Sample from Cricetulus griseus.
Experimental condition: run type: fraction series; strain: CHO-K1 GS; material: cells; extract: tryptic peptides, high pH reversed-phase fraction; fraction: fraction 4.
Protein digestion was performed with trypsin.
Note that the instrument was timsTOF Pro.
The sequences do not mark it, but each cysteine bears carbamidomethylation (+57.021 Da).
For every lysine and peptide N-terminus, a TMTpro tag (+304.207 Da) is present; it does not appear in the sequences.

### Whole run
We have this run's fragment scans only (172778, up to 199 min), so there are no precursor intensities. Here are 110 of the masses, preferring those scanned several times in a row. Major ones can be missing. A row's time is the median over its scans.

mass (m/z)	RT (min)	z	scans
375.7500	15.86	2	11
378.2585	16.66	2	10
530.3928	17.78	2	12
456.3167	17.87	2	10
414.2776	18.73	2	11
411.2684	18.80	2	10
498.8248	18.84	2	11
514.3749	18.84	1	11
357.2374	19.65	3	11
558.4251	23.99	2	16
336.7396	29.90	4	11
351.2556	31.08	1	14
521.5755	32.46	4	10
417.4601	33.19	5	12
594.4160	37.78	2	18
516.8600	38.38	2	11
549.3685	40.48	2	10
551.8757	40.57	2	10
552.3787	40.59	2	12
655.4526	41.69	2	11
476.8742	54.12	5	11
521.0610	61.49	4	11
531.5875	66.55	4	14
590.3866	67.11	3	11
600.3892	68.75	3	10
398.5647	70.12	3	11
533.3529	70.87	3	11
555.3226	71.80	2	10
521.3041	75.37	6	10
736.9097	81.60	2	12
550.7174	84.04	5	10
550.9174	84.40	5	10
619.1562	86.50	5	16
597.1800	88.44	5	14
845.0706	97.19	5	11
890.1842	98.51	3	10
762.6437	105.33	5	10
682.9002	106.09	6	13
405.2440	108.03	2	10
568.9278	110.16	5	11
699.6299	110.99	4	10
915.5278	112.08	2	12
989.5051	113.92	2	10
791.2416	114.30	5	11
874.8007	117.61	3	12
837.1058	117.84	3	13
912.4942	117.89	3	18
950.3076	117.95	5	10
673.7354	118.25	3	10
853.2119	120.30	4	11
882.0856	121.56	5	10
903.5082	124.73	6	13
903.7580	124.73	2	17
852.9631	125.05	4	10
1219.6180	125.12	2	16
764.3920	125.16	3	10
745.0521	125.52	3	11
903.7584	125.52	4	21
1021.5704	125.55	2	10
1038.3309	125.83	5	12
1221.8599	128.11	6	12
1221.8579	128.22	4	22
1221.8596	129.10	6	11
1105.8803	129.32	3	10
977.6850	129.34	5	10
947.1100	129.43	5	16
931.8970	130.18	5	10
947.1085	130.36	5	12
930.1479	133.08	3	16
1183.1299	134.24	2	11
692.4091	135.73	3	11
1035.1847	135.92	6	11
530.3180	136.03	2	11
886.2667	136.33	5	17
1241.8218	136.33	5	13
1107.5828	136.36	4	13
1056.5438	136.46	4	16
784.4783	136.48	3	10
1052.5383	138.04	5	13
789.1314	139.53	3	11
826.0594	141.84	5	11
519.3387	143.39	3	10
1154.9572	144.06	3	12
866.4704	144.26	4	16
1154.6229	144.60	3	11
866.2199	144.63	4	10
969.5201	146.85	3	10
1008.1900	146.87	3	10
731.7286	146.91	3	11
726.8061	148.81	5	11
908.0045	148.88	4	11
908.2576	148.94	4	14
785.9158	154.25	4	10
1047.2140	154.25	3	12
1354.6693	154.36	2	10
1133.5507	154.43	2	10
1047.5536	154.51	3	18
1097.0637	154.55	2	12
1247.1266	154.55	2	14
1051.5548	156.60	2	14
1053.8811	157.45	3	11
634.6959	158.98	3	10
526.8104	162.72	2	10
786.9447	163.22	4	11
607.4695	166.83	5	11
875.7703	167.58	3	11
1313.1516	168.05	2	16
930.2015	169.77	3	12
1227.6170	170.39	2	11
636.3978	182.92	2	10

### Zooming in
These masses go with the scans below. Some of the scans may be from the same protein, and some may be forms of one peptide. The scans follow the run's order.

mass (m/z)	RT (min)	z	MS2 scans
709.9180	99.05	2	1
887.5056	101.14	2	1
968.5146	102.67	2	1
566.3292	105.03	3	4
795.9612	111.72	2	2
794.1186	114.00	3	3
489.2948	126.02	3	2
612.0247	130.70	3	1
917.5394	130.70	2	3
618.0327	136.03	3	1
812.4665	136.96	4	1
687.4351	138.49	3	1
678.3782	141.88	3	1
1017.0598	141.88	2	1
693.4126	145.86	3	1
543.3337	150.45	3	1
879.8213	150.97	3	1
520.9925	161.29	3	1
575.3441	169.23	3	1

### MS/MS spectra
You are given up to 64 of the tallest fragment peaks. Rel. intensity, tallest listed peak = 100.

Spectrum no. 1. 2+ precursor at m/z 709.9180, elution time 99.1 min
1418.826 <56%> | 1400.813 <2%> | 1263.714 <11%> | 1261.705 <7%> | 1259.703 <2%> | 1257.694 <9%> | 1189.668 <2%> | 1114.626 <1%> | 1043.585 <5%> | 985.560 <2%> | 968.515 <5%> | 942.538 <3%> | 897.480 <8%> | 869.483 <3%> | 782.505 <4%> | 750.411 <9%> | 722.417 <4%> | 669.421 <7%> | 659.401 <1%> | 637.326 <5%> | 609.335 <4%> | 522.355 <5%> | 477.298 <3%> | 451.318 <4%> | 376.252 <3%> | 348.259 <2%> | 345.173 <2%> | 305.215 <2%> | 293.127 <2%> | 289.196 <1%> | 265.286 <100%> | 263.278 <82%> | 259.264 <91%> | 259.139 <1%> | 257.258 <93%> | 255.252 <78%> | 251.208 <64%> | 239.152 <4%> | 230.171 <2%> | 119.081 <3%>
Ion assignments: y1 +K at 451.32, y2 +A at 522.36, y3 +F at 669.42, y4 +L at 782.51, y5 +C at 942.54, y6 +T at 1043.59, b1 +A at 376.25, b2 +T at 477.30, b3 +C at 637.33, b4 +L at 750.41, b5 +F at 897.48, b6 +A at 968.52, a1 at 348.26, a3 at 609.34, a4 at 722.42, a5 at 869.48, parent at 1418.83, whole tag at 305.22
Candidates, best first:
1. ATCLFAK	very likely, 90%
Protein: Lysosome-associated membrane glycoprotein 2 (LAMP2, P49130)

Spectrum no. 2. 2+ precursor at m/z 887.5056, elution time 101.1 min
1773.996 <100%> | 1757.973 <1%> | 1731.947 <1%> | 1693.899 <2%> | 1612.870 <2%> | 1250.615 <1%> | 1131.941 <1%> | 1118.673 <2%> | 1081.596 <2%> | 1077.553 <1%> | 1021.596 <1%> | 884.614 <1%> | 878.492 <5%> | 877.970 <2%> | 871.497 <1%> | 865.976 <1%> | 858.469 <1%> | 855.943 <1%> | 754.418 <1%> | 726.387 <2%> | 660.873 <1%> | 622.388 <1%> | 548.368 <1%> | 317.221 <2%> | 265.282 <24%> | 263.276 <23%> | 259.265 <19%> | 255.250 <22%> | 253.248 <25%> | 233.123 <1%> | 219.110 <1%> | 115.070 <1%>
Ion assignments: y3 +GNK at 622.39, y7 at 1081.60, b7 at 1021.60, parent-H2O++ at 878.49, parent at 1774.00
Candidates, best first:
1. SSTINTIMGNK	very likely, 90%
Protein: Large subunit GTPase 1 homolog (Lsg1, G3GSI7)

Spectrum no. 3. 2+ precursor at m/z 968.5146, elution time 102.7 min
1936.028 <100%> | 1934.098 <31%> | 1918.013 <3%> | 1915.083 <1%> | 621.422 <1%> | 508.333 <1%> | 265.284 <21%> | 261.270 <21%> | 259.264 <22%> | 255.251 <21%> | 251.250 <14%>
Ion assignments: y2 +GK at 508.33, y3 +L at 621.42, parent at 1936.03
Candidates, best first:
1. VCSYCNNILGK	toss-up, 60%
2. something else	toss-up, 40%
Protein: LIM domain only protein 7 (H671_1g3086, A0A061IHK7), if the peptide is right

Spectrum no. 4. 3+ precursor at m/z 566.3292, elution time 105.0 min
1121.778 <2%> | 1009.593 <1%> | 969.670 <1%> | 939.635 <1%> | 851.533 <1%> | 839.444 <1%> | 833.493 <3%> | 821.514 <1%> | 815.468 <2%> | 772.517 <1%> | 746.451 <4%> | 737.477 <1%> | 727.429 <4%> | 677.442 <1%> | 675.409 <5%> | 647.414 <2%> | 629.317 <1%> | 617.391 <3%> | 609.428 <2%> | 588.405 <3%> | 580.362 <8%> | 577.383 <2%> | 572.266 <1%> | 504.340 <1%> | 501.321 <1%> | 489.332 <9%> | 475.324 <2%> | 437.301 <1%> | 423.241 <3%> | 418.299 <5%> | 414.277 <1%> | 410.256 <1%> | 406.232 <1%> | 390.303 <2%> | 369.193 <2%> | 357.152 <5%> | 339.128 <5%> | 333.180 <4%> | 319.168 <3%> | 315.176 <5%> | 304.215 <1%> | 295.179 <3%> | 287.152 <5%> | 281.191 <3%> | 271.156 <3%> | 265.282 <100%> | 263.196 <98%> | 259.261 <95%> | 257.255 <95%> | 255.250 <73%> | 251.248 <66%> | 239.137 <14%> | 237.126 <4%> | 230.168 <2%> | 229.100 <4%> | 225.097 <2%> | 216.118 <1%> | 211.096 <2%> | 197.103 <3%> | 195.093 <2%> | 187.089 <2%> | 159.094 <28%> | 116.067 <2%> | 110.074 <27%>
Ion assignments: y2 +EK at 580.36, y3 +F at 727.43, b1 +L at 418.30, b2 +A at 489.33, b3 +W at 675.41, b4 +A at 746.45, b5 +S at 833.49, b5-H2O at 815.47, a1 at 390.30, a3 at 647.41, imm. H at 110.07, imm. W at 159.09
Candidates, best first:
1. LAWASHFEK	very likely, 90%
Protein: Large subunit GTPase 1 homolog (Lsg1, G3GSI7)

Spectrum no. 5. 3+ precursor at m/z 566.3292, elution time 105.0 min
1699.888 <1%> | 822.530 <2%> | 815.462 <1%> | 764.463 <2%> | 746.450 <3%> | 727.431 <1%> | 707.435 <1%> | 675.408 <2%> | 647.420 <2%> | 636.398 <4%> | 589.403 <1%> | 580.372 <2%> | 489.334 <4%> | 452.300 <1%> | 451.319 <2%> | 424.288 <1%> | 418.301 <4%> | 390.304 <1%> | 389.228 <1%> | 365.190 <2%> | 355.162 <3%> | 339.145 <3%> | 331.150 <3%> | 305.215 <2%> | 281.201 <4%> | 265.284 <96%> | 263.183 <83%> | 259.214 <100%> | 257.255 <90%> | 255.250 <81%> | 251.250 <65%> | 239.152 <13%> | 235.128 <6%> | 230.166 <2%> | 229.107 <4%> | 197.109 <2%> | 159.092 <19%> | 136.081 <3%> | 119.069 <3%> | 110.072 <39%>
The same precursor as scan 4 and at about the same time. Shared peaks include scan 4's b1, b2, b3, b4 and y3.
Ion assignments: y1 +K at 451.32, y3 +FE at 727.43, b1 +L at 418.30, b2 +A at 489.33, b3 +W at 675.41, b4 +A at 746.45, b5-H2O at 815.46, a1 at 390.30, a3 at 647.42, imm. H at 110.07, imm. W at 159.09, whole tag at 305.22
Candidates, best first:
1. LAWASHFEK	very likely, 90%
Protein: Large subunit GTPase 1 homolog (Lsg1, G3GSI7)

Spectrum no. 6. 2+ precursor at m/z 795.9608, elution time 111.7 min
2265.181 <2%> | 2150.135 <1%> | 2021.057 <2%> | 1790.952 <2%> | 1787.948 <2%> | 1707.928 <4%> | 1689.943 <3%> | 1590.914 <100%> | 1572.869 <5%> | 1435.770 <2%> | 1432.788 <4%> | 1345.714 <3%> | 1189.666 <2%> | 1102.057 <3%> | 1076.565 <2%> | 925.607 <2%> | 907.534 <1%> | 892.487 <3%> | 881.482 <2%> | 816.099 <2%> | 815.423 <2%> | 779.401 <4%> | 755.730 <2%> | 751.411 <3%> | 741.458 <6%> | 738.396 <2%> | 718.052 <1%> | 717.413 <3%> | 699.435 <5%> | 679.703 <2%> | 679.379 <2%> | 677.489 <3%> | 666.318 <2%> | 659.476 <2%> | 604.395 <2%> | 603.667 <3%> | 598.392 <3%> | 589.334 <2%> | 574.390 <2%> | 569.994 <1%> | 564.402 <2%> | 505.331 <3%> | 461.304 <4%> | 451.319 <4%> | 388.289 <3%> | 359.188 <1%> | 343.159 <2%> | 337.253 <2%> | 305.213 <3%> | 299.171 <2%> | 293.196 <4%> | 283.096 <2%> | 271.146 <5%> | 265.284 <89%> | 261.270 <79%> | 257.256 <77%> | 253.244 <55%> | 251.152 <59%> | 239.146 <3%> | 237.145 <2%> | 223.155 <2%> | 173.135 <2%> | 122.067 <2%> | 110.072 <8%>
Ion assignments: y1 +K at 451.32, y2 +F at 598.39, y3 +T at 699.44, y5 +LL at 925.61, b3 +CNS at 666.32, b4 +L at 779.40, b5 +L at 892.49, a4 at 751.41, parent at 1590.91, whole tag at 305.21
Candidates, best first:
1. CNSLLTFK	very likely, 90%
Protein: Lysosome-associated membrane glycoprotein 2 (LAMP2, P49130)

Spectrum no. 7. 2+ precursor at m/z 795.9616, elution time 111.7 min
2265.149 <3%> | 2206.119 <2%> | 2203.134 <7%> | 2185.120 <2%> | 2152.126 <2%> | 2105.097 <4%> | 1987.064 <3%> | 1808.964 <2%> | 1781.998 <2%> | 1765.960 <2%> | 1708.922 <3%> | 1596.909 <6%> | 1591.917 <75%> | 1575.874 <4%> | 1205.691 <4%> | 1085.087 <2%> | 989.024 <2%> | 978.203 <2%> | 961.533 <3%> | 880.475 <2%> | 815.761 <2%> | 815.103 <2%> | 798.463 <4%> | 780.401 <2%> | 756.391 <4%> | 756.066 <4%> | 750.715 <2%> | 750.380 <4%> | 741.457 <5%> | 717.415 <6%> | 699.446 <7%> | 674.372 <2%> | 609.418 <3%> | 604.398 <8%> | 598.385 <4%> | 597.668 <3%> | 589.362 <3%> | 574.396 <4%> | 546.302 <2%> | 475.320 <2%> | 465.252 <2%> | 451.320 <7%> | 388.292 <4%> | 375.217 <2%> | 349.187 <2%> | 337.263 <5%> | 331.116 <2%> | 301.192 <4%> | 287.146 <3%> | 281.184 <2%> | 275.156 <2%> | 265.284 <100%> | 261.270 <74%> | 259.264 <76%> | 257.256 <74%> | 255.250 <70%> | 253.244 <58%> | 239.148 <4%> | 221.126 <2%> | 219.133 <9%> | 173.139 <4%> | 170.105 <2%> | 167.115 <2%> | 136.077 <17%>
The same precursor as scan 6 and at about the same time. Recurring here: scan 6's y1, y2 and y3.
Ion assignments: y1 +K at 451.32, y2 +F at 598.39, y3 +T at 699.45, b1 +C at 465.25
Candidates, best first:
1. CNSLLTFK	very likely, 90%
Protein: Lysosome-associated membrane glycoprotein 2 (LAMP2, P49130)

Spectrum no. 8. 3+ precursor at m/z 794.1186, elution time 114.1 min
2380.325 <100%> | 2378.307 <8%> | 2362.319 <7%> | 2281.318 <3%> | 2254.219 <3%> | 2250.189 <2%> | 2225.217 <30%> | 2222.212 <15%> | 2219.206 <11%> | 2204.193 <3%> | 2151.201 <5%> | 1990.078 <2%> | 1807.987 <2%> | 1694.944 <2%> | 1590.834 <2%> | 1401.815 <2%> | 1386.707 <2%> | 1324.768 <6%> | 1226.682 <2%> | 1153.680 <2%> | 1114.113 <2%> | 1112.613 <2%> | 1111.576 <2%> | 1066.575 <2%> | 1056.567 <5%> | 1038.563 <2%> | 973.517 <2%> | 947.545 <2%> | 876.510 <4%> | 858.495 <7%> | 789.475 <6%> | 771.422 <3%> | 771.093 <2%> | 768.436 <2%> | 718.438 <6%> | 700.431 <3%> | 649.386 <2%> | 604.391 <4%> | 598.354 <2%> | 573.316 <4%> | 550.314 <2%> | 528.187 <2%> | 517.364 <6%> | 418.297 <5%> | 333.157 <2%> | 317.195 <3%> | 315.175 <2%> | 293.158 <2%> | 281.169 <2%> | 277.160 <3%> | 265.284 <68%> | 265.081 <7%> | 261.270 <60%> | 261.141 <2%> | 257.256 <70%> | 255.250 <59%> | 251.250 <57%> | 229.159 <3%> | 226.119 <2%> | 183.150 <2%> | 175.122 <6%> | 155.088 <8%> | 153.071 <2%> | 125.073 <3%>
Ion assignments: y1 +R at 175.12, y5 at 573.32, y9 at 1056.57, b3 +SAS at 550.31, b4 +V at 649.39, b7 +NKE at 1324.77, b10 +PIC at 1694.94, b11 +L at 1807.99, parent at 2380.33
Candidates, best first:
1. SASVNKEPICLPGIMR	very likely, 90%
Protein: LIM domain only protein 7 (H671_1g3086, A0A061IHK7)

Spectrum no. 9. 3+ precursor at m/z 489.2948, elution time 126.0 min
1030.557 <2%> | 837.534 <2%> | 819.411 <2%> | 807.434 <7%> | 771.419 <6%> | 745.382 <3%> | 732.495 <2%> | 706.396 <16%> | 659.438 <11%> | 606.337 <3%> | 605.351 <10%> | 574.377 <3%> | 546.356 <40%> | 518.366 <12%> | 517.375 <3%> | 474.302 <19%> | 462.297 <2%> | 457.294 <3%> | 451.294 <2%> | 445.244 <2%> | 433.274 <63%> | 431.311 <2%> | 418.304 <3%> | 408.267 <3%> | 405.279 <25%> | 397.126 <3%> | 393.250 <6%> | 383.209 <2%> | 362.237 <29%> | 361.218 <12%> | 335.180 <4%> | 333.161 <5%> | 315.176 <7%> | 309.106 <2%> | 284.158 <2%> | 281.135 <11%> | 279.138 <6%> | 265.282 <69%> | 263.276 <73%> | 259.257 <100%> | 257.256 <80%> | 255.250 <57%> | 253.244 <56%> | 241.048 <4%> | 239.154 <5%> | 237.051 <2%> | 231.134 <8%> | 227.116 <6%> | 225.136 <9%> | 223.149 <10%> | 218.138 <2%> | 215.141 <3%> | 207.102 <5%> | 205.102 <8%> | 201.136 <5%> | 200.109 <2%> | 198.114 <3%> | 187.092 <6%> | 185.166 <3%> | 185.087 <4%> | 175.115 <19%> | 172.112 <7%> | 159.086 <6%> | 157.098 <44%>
Ion assignments: y3 +VSR at 361.22, y4 +L at 474.30, y5 +M at 605.35, y6 +T at 706.40, y7 +T at 807.43, b1 +G at 362.24, b2 +A at 433.27, b3 +I at 546.36, b4 +L at 659.44, a2 at 405.28, a3 at 518.37, internal TMLV at 445.24
Candidates, best first:
1. GAILTTMLVSR	near certain, 99%
Protein: a variant or close relative of calcium/calmodulin-dependent protein kinase (A0A8C2MX66)

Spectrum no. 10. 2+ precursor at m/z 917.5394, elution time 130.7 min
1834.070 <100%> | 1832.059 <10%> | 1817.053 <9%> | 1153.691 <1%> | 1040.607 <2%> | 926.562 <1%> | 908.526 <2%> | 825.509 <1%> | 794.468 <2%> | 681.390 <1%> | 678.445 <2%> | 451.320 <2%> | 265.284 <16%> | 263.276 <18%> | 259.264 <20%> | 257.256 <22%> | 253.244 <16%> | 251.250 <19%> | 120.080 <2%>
Ion assignments: y1 +K at 451.32, y3 +NL at 678.45, y4 +F at 825.51, y5 +T at 926.56, y6 +N at 1040.61, y7 +I at 1153.69, b3 +TFQ at 681.39, b4 +I at 794.47, parent at 1834.07, imm. F at 120.08
Candidates, best first:
1. TFQINTFNLK	very likely, 90%
Protein: Lysosome-associated membrane glycoprotein 2 (LAMP2, P49130)

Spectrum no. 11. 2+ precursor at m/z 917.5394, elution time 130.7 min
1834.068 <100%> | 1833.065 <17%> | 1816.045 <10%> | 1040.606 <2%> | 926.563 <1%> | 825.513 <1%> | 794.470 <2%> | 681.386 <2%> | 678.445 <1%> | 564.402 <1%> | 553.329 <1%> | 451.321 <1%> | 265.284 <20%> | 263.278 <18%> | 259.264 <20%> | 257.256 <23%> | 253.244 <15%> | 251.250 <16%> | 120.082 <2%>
The same precursor as scan 10 and at about the same time. The peaks in common include scan 10's b3, b4, y1, y3, y4, y5 and y6.
Ion assignments: y1 +K at 451.32, y2 +L at 564.40, y3 +N at 678.45, y4 +F at 825.51, y5 +T at 926.56, y6 +N at 1040.61, b2 +TF at 553.33, b3 +Q at 681.39, b4 +I at 794.47, parent at 1834.07, imm. F at 120.08
Candidates, best first:
1. TFQINTFNLK	very likely, 90%
Protein: Lysosome-associated membrane glycoprotein 2 (LAMP2, P49130)

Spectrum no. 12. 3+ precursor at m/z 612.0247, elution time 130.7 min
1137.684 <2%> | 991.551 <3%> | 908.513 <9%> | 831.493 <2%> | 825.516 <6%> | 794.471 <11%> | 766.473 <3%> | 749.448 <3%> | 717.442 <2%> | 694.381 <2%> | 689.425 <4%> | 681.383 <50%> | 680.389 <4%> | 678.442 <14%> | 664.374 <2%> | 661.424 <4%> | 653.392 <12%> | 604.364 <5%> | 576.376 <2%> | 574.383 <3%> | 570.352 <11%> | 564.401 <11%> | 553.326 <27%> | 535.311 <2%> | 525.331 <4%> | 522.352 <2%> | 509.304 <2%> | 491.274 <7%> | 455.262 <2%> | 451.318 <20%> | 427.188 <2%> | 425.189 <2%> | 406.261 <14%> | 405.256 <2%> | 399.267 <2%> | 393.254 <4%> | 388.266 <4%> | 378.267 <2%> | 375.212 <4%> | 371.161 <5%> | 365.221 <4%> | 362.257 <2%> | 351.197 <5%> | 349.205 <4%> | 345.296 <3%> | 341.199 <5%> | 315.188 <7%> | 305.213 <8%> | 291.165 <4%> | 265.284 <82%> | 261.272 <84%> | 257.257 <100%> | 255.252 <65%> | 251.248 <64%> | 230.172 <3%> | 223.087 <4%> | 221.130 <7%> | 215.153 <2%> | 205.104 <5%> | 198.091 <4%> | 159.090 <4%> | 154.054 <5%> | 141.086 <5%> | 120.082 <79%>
The same neutral mass as scan 10, at another charge and at about the same time. Shared peaks include scan 10's b3, b4, y1, y3 and y4.
Ion assignments: y1 +K at 451.32, y2 +L at 564.40, y3 +N at 678.44, y4 +F at 825.52, b1 +T at 406.26, b2 +F at 553.33, b3 +Q at 681.38, b4 +I at 794.47, b5 +N at 908.51, y3-NH3 at 661.42, b2-H2O at 535.31, b6-H2O at 991.55, a1 at 378.27, a2 at 525.33, a3 at 653.39, a4 at 766.47, imm. F at 120.08, whole tag at 305.21
Candidates, best first:
1. TFQINTFNLK	near certain, 99%
Protein: Lysosome-associated membrane glycoprotein 2 (LAMP2, P49130)

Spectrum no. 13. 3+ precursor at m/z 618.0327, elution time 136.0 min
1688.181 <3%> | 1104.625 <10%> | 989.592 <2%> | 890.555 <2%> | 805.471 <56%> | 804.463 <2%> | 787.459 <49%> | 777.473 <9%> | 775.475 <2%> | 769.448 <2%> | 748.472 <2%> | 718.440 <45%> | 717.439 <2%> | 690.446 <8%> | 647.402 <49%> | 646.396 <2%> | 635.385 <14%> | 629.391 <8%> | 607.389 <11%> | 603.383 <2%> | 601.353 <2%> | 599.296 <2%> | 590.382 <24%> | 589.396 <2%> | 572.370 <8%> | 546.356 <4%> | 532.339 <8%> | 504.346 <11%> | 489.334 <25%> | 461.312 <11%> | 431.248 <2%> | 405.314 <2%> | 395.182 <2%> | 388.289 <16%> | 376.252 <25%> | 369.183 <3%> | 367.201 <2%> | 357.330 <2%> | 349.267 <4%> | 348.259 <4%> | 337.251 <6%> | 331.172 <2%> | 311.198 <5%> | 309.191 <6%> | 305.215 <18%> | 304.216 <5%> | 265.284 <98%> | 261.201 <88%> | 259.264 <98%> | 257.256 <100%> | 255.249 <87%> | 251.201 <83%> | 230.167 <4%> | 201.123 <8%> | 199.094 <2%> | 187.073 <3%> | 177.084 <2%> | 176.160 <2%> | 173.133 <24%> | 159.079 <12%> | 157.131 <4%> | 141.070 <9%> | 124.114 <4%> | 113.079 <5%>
Ion assignments: -
Candidates, best first: not identified

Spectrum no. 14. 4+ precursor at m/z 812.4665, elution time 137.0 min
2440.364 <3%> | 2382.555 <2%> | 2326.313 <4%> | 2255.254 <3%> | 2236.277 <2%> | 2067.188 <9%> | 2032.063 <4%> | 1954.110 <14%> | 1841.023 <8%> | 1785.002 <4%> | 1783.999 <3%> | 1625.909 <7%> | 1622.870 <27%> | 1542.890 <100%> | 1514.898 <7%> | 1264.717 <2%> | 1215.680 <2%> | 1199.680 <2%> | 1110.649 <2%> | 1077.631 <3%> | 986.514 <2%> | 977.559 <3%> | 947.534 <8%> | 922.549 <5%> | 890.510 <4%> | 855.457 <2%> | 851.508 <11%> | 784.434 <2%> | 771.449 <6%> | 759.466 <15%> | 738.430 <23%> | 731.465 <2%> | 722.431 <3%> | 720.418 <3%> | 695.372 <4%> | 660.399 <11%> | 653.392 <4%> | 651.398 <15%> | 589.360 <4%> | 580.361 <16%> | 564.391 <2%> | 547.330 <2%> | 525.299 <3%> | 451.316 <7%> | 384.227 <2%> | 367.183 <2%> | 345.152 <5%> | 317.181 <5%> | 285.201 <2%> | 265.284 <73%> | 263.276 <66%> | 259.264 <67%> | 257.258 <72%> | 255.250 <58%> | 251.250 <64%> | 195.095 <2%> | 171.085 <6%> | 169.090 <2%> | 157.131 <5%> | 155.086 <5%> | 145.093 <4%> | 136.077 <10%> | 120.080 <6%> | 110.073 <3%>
Ion assignments: -
Candidates, best first: none found

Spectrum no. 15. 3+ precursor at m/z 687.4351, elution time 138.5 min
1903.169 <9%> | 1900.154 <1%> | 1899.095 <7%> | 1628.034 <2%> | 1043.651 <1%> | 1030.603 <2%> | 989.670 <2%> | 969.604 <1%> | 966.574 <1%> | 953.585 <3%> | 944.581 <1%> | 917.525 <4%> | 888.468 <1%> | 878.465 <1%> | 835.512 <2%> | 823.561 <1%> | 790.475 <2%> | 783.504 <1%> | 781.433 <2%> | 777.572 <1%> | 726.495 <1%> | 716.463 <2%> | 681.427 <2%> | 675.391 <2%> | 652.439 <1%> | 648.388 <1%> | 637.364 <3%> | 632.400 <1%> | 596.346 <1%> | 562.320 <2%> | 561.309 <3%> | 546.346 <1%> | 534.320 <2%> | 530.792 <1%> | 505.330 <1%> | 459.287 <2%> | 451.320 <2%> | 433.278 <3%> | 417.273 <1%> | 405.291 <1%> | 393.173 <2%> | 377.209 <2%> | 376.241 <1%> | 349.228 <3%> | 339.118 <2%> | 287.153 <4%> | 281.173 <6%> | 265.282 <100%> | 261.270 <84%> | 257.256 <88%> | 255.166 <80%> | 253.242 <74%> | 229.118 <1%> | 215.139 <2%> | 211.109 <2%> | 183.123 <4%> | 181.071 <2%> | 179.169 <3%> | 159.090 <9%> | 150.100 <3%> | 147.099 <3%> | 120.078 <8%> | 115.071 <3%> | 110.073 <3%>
Ion assignments: y1 +K at 451.32, y8 at 1628.03, b1 +Q at 433.28, b2 +E at 562.32, b3 +L at 675.39, b5 +LE at 917.53, b6 +L at 1030.60, a2 at 534.32, parent-H2O+++ at 681.43, imm. F at 120.08
Candidates, best first:
1. QELLELFKK	very likely, 90%
Protein: Large subunit GTPase 1 homolog (Lsg1, G3GSI7)

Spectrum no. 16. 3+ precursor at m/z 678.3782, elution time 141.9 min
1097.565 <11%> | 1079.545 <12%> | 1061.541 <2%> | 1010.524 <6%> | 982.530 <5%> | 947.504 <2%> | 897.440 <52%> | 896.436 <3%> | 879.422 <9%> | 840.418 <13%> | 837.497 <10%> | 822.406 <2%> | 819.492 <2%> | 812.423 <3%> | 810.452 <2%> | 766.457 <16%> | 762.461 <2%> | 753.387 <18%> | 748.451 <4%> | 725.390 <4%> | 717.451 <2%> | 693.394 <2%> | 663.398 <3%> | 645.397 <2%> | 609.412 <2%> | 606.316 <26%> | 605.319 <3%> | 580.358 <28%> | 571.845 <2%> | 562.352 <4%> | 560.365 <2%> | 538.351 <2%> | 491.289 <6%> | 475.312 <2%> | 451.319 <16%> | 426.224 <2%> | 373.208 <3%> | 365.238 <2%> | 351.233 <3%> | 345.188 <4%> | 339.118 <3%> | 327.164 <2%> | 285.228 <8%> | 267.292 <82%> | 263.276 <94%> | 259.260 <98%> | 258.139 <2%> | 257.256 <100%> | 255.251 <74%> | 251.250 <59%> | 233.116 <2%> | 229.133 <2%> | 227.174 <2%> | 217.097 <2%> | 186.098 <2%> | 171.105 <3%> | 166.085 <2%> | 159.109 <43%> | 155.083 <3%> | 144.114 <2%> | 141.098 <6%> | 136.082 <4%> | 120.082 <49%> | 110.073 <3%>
Ion assignments: y1 +K at 451.32, y2 +E at 580.36, y4 +SV at 766.46, y5 +A at 837.50, b1 +W at 491.29, b2 +D at 606.32, b3 +F at 753.39, b4 +S at 840.42, b5 +G at 897.44, b6 +I at 1010.52, b7 +S at 1097.57, y2-H2O at 562.35, y4-H2O at 748.45, y5-H2O at 819.49, b4-H2O at 822.41, b5-H2O at 879.42, b7-H2O at 1079.55, a3 at 725.39, a4 at 812.42, a6 at 982.53, imm. F at 120.08
Candidates, best first:
1. WDFSGISVASVEK	near certain, 99%
Protein: LIM domain only protein 7 (H671_1g3086, A0A061IHK7)

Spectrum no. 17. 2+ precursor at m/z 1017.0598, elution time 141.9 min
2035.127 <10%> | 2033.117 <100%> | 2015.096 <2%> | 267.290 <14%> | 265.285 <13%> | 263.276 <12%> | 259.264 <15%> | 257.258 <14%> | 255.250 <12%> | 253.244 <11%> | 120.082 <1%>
Ion assignments: parent at 2033.12, imm. F at 120.08
Candidates, best first:
1. WDFSGISVASVEK	toss-up, 60%
2. something else	toss-up, 40%
Protein: LIM domain only protein 7 (H671_1g3086, A0A061IHK7), if the peptide is right

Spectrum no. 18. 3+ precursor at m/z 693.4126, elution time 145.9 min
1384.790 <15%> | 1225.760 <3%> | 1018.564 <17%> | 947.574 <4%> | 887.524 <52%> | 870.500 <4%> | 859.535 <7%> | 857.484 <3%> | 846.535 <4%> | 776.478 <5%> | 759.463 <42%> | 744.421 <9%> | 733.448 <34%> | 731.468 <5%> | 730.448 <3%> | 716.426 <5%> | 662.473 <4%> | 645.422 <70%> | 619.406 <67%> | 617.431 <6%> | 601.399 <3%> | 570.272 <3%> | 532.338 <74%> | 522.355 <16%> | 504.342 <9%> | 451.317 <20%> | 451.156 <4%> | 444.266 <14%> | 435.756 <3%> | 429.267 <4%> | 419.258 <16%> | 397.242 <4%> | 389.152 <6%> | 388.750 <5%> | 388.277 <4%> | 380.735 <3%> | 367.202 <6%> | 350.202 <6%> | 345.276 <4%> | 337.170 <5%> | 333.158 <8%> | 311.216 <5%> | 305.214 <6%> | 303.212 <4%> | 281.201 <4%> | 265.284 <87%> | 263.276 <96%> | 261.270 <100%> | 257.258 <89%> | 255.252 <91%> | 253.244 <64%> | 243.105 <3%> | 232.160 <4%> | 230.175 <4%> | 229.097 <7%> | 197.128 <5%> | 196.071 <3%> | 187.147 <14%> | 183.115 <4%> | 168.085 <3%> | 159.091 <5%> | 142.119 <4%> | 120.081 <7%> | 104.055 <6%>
Ion assignments: y1 +K at 451.32, y2 +A at 522.36, y3 +P at 619.41, y4 +N at 733.45, y5 +I at 846.54, y6 +T at 947.57, b1 +N at 419.26, b2 +L at 532.34, b3 +I at 645.42, b4 +N at 759.46, b5 +Q at 887.52, b6 +M at 1018.56, y3-H2O at 601.40, y4-NH3 at 716.43, b5-NH3 at 870.50, a2 at 504.34, a3 at 617.43, a4 at 731.47, whole tag at 305.21
Candidates, best first:
1. NLINQMLTINPAK	near certain, 99%
Protein: calcium/calmodulin-dependent protein kinase (A0A8C2MX66)

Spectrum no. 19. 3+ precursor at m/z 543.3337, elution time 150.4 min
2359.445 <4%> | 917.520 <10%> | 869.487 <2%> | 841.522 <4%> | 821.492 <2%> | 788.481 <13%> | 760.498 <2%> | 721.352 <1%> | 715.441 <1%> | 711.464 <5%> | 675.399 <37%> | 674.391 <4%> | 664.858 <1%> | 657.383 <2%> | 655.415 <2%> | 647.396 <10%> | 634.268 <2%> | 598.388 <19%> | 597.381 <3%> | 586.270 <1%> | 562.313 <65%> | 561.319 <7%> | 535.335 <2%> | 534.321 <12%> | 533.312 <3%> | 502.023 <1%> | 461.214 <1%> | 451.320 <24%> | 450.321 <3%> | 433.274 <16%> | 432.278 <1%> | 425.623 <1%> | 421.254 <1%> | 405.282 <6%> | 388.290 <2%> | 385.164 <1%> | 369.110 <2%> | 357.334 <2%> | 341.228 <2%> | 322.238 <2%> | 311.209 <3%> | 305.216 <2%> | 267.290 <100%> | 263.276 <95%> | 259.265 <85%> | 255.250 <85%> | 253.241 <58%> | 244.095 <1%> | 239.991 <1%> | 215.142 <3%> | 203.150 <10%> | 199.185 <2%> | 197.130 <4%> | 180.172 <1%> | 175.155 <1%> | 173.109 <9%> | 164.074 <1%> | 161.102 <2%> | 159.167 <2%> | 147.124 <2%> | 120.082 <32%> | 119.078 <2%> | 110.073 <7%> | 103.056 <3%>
Compared with scan 15, this peptide measures about 432.30 Da lighter. Shared peaks include scan 15's b1, b2, b3, b5 and y1.
Ion assignments: y1 +K at 451.32, y2 +F at 598.39, y3 +L at 711.46, b1 +Q at 433.27, b2 +E at 562.31, b3 +L at 675.40, b4 +L at 788.48, b5 +E at 917.52, b3-H2O at 657.38, a1 at 405.28, a2 at 534.32, a3 at 647.40, imm. F at 120.08, whole tag at 305.22
Candidates, best first:
1. QELLELFK	near certain, 99%
Protein: Large subunit GTPase 1 homolog (Lsg1, G3GSI7)

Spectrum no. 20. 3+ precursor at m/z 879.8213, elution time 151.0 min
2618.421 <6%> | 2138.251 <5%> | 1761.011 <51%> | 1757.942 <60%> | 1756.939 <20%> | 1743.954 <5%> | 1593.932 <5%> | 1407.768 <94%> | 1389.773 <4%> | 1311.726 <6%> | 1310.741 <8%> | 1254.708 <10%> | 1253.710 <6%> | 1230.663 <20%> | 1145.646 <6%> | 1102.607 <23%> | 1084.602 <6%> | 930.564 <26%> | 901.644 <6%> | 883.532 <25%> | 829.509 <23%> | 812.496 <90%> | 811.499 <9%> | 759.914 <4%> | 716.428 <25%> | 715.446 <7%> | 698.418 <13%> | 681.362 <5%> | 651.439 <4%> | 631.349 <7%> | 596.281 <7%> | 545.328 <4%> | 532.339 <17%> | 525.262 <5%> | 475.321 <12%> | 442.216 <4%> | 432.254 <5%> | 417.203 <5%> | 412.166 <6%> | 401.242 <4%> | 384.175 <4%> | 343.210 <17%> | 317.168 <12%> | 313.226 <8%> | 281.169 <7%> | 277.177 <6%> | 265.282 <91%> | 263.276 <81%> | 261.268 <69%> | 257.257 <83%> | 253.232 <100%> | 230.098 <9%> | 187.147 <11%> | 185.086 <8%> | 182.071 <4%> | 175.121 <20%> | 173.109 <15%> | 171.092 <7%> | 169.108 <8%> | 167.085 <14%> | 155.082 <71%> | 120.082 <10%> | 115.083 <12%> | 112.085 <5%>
Ion assignments: y1 +R at 175.12, y4 +GSI at 432.25, y7 +GLL at 715.45, y8 +P at 812.50, y9 +A at 883.53, y12 +PCL at 1253.71, y13 +G at 1310.74, y14 +P at 1407.77, b2 +GL at 475.32, b3 +G at 532.34, b5 +PS at 716.43, b6 +L at 829.51, b7 +T at 930.56, b9 +GD at 1102.61, b10 +Q at 1230.66, y14-H2O at 1389.77, y15-NH3++ at 759.91, b5-H2O at 698.42, b6-H2O at 811.50, b9-H2O at 1084.60, internal PGPC at 412.17
Candidates, best first:
1. GLGPSLTGDQPGPCLAPGLLGSIR	near certain, 99%
Protein: Bcl2-associated agonist of cell death isoform X2 (Bad, A0A9J7JHZ6)

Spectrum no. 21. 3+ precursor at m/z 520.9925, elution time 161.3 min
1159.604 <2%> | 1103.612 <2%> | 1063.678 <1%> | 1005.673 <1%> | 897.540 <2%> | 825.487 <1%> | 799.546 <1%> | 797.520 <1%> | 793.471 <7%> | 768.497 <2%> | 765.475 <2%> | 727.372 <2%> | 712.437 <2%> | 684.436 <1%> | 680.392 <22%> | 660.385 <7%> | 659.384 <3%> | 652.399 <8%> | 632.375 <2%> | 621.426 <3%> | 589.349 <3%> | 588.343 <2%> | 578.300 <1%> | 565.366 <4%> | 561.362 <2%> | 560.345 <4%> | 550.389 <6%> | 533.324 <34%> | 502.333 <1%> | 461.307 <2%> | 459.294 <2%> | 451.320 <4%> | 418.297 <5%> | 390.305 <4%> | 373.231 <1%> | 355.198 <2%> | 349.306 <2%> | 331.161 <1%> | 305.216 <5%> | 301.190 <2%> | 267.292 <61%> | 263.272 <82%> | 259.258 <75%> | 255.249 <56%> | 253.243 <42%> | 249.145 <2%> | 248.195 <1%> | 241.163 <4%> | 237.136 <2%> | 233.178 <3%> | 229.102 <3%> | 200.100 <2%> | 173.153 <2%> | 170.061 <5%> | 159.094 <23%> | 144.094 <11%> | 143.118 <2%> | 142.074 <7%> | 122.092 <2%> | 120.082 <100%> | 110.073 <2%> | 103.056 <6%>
Ion assignments: y1 +K at 451.32, y2 +V at 550.39, y3 +A at 621.43, y4 +F at 768.50, b1 +L at 418.30, b2 +D at 533.32, b3 +F at 680.39, b4 +I at 793.47, a1 at 390.31, a3 at 652.40, imm. F at 120.08, whole tag at 305.22
Candidates, best first:
1. LDFIFAVK	near certain, 99%
Protein: Lysosome-associated membrane glycoprotein 2 (LAMP2, P49130)

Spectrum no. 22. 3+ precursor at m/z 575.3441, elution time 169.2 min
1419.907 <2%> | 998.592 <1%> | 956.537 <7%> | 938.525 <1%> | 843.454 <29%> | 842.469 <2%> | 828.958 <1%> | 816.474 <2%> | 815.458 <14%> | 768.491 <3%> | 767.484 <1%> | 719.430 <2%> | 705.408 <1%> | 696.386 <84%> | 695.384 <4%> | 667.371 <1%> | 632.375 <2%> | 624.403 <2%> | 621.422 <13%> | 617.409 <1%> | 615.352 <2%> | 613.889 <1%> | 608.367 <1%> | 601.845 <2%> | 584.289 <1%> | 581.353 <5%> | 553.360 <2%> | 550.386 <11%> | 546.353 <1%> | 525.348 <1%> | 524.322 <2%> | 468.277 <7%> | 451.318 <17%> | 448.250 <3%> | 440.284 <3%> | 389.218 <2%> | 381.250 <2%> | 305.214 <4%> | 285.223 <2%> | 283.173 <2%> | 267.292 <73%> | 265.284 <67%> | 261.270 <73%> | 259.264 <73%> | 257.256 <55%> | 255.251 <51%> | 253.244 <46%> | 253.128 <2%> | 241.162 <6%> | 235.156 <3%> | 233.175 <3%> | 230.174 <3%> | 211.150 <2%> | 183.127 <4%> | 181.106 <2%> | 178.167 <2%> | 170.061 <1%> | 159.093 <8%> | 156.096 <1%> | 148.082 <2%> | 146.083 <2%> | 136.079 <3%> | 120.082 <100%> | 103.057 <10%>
Relative to scan 21, the neutral mass is about 163.05 Da heavier. The peaks in common include scan 21's y1, y2, y3 and y4. Moved by the same mass: scan 21's b2 to 696.39 (b3 here), b3 to 843.45 (b4 here), b4 to 956.54 (b5 here).
Ion assignments: y1 +K at 451.32, y2 +V at 550.39, y3 +A at 621.42, y4 +F at 768.49, b1 +Y at 468.28, b3 +LD at 696.39, b4 +F at 843.45, b5 +I at 956.54, b5-H2O at 938.53, a1 at 440.28, a2 at 553.36, a4 at 815.46, imm. F at 120.08, whole tag at 305.21
Candidates, best first:
1. YLDFIFAVK	near certain, 99%
Protein: Lysosome-associated membrane glycoprotein 2 (LAMP2, P49130)

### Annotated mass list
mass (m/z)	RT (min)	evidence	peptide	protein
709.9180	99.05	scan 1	ATCLFAK	LAMP2
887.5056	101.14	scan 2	SSTINTIMGNK	Lsg1
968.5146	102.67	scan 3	VCSYCNNILGK (uncertain)	LIM domain only protein 7 (A0A061IHK7), if the peptide is right
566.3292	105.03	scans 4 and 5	LAWASHFEK	Lsg1
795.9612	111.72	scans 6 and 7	CNSLLTFK	LAMP2
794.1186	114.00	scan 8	SASVNKEPICLPGIMR	LIM domain only protein 7 (A0A061IHK7)
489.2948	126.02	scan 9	GAILTTMLVSR	a variant or close relative of calcium/calmodulin-dependent protein kinase (A0A8C2MX66)
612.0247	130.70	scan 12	TFQINTFNLK	LAMP2
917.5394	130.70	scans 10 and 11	TFQINTFNLK	LAMP2
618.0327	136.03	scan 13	unknown	-
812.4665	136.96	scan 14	unknown	-
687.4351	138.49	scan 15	QELLELFKK	Lsg1
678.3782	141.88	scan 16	WDFSGISVASVEK	LIM domain only protein 7 (A0A061IHK7)
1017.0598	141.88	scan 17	WDFSGISVASVEK (uncertain)	LIM domain only protein 7 (A0A061IHK7), if the peptide is right
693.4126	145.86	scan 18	NLINQMLTINPAK	calcium/calmodulin-dependent protein kinase (A0A8C2MX66)
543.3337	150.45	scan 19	QELLELFK	Lsg1
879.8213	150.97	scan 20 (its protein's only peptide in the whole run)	GLGPSLTGDQPGPCLAPGLLGSIR	Bad (rests on one peptide)
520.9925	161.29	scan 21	LDFIFAVK	LAMP2
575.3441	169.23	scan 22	YLDFIFAVK	LAMP2

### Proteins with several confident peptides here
- Scans 1, 6, 7, 10, 11, 12, 21 and 22: 5 peptides of Lysosome-associated membrane glycoprotein 2 (LAMP2, P49130). These scans cover residues 38-44, 153-160, 281-289 and 342-351 of its 410 residues.
- Scans 2, 4, 5, 15 and 19: 4 peptides of Large subunit GTPase 1 homolog (Lsg1, G3GSI7). These scans cover residues 223-231, 357-365 and 390-400 of its 648 residues.
- Scans 8 and 16: 2 peptides of LIM domain only protein 7 (H671_1g3086, A0A061IHK7). These scans cover residues 1084-1096 and 1541-1556 of its 1729 residues. Scans 3 and 17 may belong here too.
- Scans 9 and 18: 2 peptides of calcium/calmodulin-dependent protein kinase (A0A8C2MX66) or of its close relatives.